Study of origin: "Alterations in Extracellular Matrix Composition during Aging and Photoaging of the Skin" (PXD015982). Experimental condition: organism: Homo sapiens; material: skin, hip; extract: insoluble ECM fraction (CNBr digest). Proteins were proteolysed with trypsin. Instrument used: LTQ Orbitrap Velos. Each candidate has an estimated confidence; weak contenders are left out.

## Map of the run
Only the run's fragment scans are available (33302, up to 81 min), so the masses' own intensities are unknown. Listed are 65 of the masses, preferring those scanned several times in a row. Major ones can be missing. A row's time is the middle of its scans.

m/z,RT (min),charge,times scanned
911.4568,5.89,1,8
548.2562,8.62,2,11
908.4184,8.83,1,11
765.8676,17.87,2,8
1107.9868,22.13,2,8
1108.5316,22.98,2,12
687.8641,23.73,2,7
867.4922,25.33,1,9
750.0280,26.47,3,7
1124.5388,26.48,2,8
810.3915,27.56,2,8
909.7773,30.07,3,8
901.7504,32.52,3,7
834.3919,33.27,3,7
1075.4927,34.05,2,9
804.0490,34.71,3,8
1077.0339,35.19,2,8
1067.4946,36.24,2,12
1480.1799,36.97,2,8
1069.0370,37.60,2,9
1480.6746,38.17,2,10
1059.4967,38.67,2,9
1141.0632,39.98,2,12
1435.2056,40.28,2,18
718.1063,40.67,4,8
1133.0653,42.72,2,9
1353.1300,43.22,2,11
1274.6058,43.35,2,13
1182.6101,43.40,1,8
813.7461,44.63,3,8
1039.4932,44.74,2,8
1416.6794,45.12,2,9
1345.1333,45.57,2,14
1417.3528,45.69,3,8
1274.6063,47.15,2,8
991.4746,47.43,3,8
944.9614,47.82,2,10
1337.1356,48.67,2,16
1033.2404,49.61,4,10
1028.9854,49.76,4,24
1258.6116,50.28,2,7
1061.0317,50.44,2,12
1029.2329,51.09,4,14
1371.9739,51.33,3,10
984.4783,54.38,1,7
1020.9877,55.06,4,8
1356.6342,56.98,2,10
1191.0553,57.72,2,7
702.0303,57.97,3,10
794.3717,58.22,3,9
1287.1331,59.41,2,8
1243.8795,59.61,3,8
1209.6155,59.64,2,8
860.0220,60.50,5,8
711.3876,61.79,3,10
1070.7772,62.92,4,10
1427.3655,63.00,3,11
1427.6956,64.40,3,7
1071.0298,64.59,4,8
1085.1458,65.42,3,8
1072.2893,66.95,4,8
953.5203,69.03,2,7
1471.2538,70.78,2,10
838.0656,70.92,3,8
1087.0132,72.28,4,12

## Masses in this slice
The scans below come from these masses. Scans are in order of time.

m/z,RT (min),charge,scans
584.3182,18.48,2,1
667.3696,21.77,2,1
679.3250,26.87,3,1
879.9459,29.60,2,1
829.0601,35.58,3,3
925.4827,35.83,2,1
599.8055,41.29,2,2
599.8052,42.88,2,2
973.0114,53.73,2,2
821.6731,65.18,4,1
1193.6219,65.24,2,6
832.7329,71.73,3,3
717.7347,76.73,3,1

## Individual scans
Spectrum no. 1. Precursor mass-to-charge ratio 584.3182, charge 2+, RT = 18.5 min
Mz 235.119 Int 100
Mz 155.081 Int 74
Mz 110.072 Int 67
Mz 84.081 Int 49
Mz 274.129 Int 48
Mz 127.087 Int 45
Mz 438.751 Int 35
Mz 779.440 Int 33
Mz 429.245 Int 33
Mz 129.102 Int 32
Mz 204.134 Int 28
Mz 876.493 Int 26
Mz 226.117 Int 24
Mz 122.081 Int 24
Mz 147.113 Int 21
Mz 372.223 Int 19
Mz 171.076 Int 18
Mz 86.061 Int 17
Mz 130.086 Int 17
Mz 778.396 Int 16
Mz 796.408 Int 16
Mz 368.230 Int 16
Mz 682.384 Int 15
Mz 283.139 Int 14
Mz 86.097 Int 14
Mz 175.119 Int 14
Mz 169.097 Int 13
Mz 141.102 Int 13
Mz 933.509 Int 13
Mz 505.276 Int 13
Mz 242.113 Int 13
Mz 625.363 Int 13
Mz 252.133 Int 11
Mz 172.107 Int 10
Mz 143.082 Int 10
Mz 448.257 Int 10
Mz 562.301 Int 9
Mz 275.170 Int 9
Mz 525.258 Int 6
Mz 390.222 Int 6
Candidate peptides: {"HPGPPGPVGPAGK": "high, 99%"}
Marked peaks:
m/z 235.119: b2
m/z 155.081: internal PG
m/z 110.072: imm H
m/z 84.081: imm K-NH3
m/z 274.129: b3-H2O
m/z 127.087: internal PG-CO
m/z 438.751: y10 2+
m/z 779.440: y9
m/z 429.245: y5
m/z 129.102: y1-H2O
m/z 204.134: y2
m/z 876.493: y10
m/z 226.117: internal GPA
m/z 147.113: y1
m/z 372.223: y4
m/z 130.086: y1-NH3
m/z 778.396: b9-H2O
m/z 796.408: b9
m/z 682.384: y8
m/z 283.139: internal GPAG
m/z 169.097: internal PA
m/z 141.102: internal PA-CO
m/z 933.509: y11
m/z 505.276: internal PPGPVG
m/z 625.363: y7
m/z 252.133: internal PGP
m/z 448.257: internal PPGPV
m/z 275.170: y3
m/z 525.258: b6-H2O
m/z 390.222: y9 2+

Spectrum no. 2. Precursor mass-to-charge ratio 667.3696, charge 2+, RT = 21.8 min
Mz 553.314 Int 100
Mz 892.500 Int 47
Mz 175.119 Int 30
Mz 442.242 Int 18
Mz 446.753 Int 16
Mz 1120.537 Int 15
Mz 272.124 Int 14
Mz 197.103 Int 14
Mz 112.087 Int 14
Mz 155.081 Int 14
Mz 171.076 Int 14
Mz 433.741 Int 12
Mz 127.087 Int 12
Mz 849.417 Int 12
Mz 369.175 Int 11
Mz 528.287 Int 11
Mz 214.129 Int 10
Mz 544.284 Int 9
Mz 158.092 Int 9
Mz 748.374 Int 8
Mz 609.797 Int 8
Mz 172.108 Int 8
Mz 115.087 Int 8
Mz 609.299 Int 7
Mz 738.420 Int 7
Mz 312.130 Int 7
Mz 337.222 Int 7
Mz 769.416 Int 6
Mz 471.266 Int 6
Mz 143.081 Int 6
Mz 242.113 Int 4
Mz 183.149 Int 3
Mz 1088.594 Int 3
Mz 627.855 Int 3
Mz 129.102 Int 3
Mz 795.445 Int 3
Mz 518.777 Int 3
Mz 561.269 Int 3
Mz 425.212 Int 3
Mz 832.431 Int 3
Candidate peptides: {"IDGRPGPIGPAGAR": "high, 99%"}
Marked peaks:
m/z 553.314: y12 2+
m/z 892.500: y10
m/z 175.119: y1
m/z 442.242: b4
m/z 446.753: y10 2+
m/z 112.087: imm R-NH3
m/z 155.081: internal PG
m/z 127.087: internal PG-CO
m/z 528.287: y6
m/z 214.129: internal GR
m/z 158.092: y1-NH3
m/z 738.420: y8
m/z 471.266: y5
m/z 1088.594: b12
m/z 795.445: y9
m/z 425.212: b4-NH3

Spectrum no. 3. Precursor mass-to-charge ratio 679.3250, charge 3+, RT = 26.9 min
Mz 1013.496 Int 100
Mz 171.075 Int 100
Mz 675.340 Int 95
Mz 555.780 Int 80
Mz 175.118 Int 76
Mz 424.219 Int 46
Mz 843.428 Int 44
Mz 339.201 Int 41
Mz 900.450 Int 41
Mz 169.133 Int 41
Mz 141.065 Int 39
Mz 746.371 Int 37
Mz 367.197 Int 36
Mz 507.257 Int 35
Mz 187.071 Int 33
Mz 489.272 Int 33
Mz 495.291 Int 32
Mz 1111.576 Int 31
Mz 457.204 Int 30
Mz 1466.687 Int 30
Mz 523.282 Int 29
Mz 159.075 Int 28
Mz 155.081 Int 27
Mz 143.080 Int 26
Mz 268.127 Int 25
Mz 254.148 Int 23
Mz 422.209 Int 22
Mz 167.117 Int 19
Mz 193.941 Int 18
Candidate peptides: {"GEP(+15.99)GP(+15.99)TGIQGPP(+15.99)GPAGEEGKR": "very low, 35%", "something unlisted": "medium, 65%"}
Marked peaks:
m/z 1013.496: y10
m/z 171.075: internal P(+15.99)G
m/z 675.340: y6
m/z 555.780: y11 2+
m/z 175.118: y1
m/z 843.428: y8
m/z 900.450: y9
m/z 746.371: y7
m/z 507.257: y10 2+
m/z 187.071: b2
m/z 489.272: y4
m/z 159.075: a2
m/z 155.081: internal GP
m/z 143.080: internal P(+15.99)G-CO
m/z 268.127: internal GPP(+15.99)

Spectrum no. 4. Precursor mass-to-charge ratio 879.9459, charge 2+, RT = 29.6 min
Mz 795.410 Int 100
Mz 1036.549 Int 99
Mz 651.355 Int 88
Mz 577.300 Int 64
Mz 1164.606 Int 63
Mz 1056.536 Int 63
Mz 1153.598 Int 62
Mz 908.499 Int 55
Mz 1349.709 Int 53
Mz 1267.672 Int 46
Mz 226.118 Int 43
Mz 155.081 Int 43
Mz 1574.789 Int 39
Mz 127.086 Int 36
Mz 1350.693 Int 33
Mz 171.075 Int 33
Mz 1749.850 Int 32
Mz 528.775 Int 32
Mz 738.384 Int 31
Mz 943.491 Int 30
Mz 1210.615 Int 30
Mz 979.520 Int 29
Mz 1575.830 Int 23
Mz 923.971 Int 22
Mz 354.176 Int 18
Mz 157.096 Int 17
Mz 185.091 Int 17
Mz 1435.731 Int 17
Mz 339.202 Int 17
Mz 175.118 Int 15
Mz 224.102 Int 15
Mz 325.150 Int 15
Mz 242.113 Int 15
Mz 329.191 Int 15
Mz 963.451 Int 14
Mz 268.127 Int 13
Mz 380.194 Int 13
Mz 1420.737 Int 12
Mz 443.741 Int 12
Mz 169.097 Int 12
Candidate peptides: {"SPGPAGQQGAIGSPGPAGPR": "high, 99%"}
Marked peaks:
m/z 795.410: y9
m/z 1036.549: y12
m/z 651.355: y7
m/z 1164.606: y13
m/z 908.499: y10
m/z 1349.709: y15
m/z 226.118: internal GPA
m/z 155.081: internal PG
m/z 1574.789: y18
m/z 127.086: internal PG-CO
m/z 738.384: y8
m/z 979.520: y11
m/z 354.176: internal PAGQ
m/z 157.096: a2
m/z 185.091: b2
m/z 175.118: y1
m/z 224.102: b3-H2O
m/z 242.113: b3
m/z 329.191: y3
m/z 380.194: internal PGPAG
m/z 1420.737: y16
m/z 169.097: internal PA

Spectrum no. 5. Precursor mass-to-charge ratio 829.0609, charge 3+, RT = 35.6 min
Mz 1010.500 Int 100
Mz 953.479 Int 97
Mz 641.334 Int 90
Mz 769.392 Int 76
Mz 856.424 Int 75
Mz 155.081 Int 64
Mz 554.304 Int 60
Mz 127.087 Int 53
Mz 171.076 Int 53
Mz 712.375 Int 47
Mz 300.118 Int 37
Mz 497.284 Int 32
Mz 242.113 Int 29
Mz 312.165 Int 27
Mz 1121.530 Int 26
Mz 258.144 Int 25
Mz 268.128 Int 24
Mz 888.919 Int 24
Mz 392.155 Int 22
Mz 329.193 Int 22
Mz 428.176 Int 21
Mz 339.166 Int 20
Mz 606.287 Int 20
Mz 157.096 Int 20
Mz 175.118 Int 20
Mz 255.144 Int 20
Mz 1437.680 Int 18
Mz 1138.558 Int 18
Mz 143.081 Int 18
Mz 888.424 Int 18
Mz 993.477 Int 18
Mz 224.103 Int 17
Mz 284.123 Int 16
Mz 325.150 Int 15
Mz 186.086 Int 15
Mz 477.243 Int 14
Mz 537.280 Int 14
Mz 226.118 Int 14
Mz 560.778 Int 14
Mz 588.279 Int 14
Candidate peptides: {"GAGPSGPQGPSGAPGPKGNSGEPGAPGN(+0.98)K": "very low, 35%", "something unlisted": "medium, 65%"}
Marked peaks:
m/z 641.334: y7
m/z 888.919: y20 2+
m/z 186.086: b3

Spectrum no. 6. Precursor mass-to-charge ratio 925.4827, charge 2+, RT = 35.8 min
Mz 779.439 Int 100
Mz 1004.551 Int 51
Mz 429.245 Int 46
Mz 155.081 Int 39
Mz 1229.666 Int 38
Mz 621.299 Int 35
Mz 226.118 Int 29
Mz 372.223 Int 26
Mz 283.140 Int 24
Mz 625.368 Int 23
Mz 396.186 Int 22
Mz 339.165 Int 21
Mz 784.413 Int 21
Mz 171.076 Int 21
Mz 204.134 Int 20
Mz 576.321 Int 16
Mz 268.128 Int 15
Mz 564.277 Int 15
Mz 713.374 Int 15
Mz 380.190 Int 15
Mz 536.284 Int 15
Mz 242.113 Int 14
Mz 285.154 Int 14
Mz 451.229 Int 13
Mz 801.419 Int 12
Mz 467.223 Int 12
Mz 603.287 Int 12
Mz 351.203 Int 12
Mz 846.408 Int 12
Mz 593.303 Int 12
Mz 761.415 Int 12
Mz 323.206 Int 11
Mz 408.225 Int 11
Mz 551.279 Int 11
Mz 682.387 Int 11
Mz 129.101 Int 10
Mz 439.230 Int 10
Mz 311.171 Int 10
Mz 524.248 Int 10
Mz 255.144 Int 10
Candidate peptides: {"GPSGPPGAPGAPGAPGPVGPAGK": "high, 99%"}
Marked peaks:
m/z 779.439: y9
m/z 1004.551: y12
m/z 429.245: y5
m/z 155.081: b2
m/z 1229.666: y15
m/z 621.299: b8
m/z 226.118: internal PGA
m/z 372.223: y4
m/z 283.140: internal GAPG
m/z 625.368: y7
m/z 396.186: b5
m/z 339.165: internal PSGP
m/z 204.134: y2
m/z 380.190: internal PGAPG
m/z 242.113: b3
m/z 451.229: internal PGAPGA
m/z 603.287: b8-H2O
m/z 351.203: internal PGPV
m/z 846.408: b11
m/z 593.303: a8
m/z 408.225: internal PGPVG
m/z 682.387: y8
m/z 129.101: y1-H2O
m/z 311.171: internal GPVG

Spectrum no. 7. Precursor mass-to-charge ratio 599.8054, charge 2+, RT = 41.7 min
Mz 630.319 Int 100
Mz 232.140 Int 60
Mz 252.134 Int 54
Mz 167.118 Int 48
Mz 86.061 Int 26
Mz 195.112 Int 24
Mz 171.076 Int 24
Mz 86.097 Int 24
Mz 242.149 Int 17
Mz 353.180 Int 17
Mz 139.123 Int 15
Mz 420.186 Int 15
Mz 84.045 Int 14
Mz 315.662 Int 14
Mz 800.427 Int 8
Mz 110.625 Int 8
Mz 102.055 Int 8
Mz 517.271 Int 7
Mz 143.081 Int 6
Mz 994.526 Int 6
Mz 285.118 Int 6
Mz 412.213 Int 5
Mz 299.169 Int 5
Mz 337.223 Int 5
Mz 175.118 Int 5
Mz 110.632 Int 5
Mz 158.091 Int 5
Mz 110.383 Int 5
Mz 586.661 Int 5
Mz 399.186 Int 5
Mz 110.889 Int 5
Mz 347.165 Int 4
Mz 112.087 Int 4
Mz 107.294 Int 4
Candidate peptides: {"EGP(+15.99)VGIP(+15.99)GIDGR": "very low, 35%", "EGP(+15.99)VGLP(+15.99)GIDGR": "very low, 35%", "something unlisted": "very low, 30%"}
Marked peaks, assuming the first:
m/z 630.319: y6
m/z 232.140: y2
m/z 171.076: internal GP(+15.99)
m/z 86.097: imm L/I
m/z 84.045: imm E-H2O
m/z 315.662: y6 2+
m/z 800.427: y8
m/z 102.055: a1
m/z 517.271: y5
m/z 143.081: internal GP(+15.99)-CO
m/z 994.526: y10-H2O
m/z 175.118: y1
m/z 158.091: y1-NH3
m/z 399.186: b4
m/z 347.165: y3
m/z 112.087: imm R-NH3

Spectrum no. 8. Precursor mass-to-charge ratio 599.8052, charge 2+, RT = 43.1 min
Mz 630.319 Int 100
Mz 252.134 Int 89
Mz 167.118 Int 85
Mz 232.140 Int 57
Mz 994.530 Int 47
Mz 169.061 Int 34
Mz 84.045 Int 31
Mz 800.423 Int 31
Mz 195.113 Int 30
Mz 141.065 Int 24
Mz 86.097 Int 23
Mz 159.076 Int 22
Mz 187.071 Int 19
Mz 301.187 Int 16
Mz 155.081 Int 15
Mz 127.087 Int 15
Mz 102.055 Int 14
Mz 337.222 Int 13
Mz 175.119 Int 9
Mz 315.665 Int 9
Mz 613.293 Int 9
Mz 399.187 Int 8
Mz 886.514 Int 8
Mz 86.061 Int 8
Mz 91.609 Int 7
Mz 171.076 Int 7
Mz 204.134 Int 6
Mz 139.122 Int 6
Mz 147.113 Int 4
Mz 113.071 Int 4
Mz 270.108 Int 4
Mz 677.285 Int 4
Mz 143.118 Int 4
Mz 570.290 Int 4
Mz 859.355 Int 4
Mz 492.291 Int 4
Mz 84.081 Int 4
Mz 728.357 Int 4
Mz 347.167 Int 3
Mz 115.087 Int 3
Candidate peptides: {"EGP(+15.99)VGIP(+15.99)GIDGR": "very low, 35%", "EGP(+15.99)VGLP(+15.99)GIDGR": "very low, 35%", "something unlisted": "very low, 30%"}
Marked peaks, assuming the first:
m/z 630.319: y6
m/z 232.140: y2
m/z 994.530: y10-H2O
m/z 169.061: b2-H2O
m/z 84.045: imm E-H2O
m/z 800.423: y8
m/z 86.097: imm L/I
m/z 159.076: a2
m/z 187.071: b2
m/z 102.055: a1
m/z 175.119: y1
m/z 315.665: y6 2+
m/z 613.293: y6-NH3
m/z 399.187: b4
m/z 171.076: internal GP(+15.99)
m/z 347.167: y3

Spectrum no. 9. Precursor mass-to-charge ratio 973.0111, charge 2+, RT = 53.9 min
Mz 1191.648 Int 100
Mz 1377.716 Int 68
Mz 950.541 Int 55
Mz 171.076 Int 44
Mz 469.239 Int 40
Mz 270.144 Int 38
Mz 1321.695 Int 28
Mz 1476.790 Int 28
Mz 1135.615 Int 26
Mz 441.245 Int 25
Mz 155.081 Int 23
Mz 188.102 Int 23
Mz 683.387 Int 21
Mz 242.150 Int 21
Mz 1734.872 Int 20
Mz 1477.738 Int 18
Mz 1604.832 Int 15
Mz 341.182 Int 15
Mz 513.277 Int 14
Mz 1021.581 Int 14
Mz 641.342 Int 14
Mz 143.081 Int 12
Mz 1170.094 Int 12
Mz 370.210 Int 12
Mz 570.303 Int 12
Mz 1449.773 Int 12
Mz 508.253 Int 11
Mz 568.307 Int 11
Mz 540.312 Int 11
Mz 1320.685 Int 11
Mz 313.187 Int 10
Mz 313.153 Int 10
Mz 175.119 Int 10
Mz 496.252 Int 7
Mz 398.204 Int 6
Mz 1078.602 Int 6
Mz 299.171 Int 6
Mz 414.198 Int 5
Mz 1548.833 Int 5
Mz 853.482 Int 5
Candidate peptides: {"PGVSGSVGEPGPIGISGPPGAR": "fairly high, 90%"}
Marked peaks:
m/z 155.081: b2
m/z 1604.832: y18
m/z 341.182: b4
m/z 1021.581: y11
m/z 641.342: y7
m/z 370.210: a5
m/z 313.187: a4
m/z 175.119: y1
m/z 398.204: b5
m/z 1078.602: y12

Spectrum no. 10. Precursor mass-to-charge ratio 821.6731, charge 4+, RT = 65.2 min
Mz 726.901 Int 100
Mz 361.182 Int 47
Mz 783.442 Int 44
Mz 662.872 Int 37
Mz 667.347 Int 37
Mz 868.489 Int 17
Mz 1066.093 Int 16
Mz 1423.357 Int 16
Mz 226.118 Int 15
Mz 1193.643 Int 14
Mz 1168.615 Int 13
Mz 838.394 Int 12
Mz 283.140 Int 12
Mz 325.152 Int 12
Candidate peptides: not identified

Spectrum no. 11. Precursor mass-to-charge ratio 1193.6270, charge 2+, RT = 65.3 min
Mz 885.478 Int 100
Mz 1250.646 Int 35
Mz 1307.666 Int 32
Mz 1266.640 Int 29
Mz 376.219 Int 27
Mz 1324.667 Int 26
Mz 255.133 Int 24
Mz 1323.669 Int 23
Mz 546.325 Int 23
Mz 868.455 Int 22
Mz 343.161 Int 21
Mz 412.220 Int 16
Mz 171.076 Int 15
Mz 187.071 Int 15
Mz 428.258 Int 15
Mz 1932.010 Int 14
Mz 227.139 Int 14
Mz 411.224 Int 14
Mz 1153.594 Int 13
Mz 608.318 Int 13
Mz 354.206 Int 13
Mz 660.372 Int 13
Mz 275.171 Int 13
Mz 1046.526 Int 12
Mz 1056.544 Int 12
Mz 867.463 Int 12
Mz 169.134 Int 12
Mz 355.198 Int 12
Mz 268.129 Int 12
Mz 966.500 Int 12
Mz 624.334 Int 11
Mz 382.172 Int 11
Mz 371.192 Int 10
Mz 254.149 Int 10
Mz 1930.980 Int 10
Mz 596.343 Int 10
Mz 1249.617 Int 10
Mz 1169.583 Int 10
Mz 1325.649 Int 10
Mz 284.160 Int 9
Candidate peptides: {"GEVGLPGLSGPVGPP(+15.99)GNPGANGLTGAK": "very low, 25%", "GEVGLP(+15.99)GLSGPVGPPGNPGANGLTGAK": "very low, 10%", "something unlisted": "medium, 65%"}
Marked peaks, assuming the first:
m/z 885.478: y10
m/z 1266.640: y14
m/z 376.219: y4
m/z 1324.667: y15 M+1
m/z 1323.669: y15
m/z 546.325: y6
m/z 868.455: y10-NH3
m/z 343.161: b4
m/z 412.220: internal PGLSG
m/z 171.076: internal P(+15.99)G
m/z 187.071: b2
m/z 660.372: y7
m/z 275.171: y3
m/z 1056.544: y12
m/z 867.463: b10
m/z 355.198: internal PGLS
m/z 268.129: b3-H2O
m/z 382.172: internal PP(+15.99)GN
m/z 254.149: internal GPV
m/z 1249.617: y14-NH3
m/z 1169.583: y13

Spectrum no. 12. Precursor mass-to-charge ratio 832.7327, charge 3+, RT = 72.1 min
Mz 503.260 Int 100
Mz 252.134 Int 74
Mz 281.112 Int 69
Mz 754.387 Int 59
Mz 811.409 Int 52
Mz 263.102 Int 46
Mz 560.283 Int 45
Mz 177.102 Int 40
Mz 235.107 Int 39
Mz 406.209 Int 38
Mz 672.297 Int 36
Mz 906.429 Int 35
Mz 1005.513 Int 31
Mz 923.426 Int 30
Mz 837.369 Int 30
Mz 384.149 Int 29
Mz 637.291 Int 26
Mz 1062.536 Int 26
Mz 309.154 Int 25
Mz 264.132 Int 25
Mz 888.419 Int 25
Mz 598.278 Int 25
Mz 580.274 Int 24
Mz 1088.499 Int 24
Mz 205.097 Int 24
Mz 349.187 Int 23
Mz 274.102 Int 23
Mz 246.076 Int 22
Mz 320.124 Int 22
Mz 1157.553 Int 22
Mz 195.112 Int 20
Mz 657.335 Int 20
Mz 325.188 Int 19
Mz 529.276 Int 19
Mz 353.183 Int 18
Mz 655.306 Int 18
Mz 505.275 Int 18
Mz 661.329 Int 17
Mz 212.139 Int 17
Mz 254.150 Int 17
Candidate peptides: {"TGDAGPVGPPGPPGPPGPPGPPSAGFDF": "fairly high, 90%"}
Marked peaks:
m/z 503.260: internal PPGPPG
m/z 252.134: internal GPP
m/z 281.112: y2
m/z 263.102: y2-H2O
m/z 406.209: internal PGPPG
m/z 906.429: b11
m/z 837.369: y8
m/z 384.149: b5-H2O
m/z 637.291: b8-H2O
m/z 309.154: internal GPPG
m/z 888.419: b11-H2O
m/z 598.278: b7
m/z 580.274: b7-H2O
m/z 1088.499: y11
m/z 349.187: internal PPGP
m/z 274.102: b3
m/z 320.124: internal GFD
m/z 1157.553: b14
m/z 325.188: internal AGPV
m/z 353.183: internal PPSA
m/z 655.306: b8
m/z 505.275: internal PVGPPG
m/z 254.150: internal GPV

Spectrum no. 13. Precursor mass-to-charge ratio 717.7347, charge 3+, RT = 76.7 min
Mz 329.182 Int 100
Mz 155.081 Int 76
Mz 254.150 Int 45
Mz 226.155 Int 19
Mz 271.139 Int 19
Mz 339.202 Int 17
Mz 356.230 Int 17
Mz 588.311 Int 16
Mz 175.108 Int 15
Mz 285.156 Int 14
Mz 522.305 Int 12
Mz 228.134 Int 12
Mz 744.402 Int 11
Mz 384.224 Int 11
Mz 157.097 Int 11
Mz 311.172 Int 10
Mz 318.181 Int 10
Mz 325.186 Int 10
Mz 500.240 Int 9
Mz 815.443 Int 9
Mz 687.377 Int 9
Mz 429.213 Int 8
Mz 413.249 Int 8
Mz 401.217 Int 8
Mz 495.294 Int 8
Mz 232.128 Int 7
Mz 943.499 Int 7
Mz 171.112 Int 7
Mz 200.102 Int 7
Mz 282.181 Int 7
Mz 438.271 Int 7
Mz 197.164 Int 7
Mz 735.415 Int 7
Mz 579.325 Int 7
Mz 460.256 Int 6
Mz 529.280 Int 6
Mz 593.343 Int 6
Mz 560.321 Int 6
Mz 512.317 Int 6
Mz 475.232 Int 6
Candidate peptides: {"AAQFGLVGAAGLGGLGVGGLGVPGVG": "fairly high, 90%"}
Marked peaks:
m/z 329.182: y4
m/z 254.150: internal GVP
m/z 271.139: b3
m/z 588.311: b6
m/z 175.108: y2
m/z 285.156: internal GLGG
m/z 228.134: internal VGA
m/z 744.402: b8
m/z 157.097: y2-H2O
m/z 311.172: y4-H2O
m/z 318.181: internal FGL
m/z 815.443: b9
m/z 687.377: b7
m/z 232.128: y3
m/z 943.499: b11
m/z 200.102: internal GAA
m/z 560.321: a6
m/z 475.232: b5

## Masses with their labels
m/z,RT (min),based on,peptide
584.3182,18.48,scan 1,HPGPPGPVGPAGK
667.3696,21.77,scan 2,IDGRPGPIGPAGAR
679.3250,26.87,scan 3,GEP(+15.99)GP(+15.99)TGIQGPP(+15.99)GPAGEEGKR (only a guess)
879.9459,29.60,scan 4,SPGPAGQQGAIGSPGPAGPR
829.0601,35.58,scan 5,GAGPSGPQGPSGAPGPKGNSGEPGAPGN(+0.98)K (only a guess)
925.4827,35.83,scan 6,GPSGPPGAPGAPGAPGPVGPAGK
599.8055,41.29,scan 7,EGP(+15.99)VGIP(+15.99)GIDGR (only a guess)
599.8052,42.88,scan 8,EGP(+15.99)VGIP(+15.99)GIDGR (only a guess)
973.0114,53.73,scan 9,PGVSGSVGEPGPIGISGPPGAR
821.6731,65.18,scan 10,unlabelled
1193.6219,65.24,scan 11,GEVGLPGLSGPVGPP(+15.99)GNPGANGLTGAK (only a guess)
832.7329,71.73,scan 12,TGDAGPVGPPGPPGPPGPPGPPSAGFDF
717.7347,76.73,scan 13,AAQFGLVGAAGLGGLGVGGLGVPGVG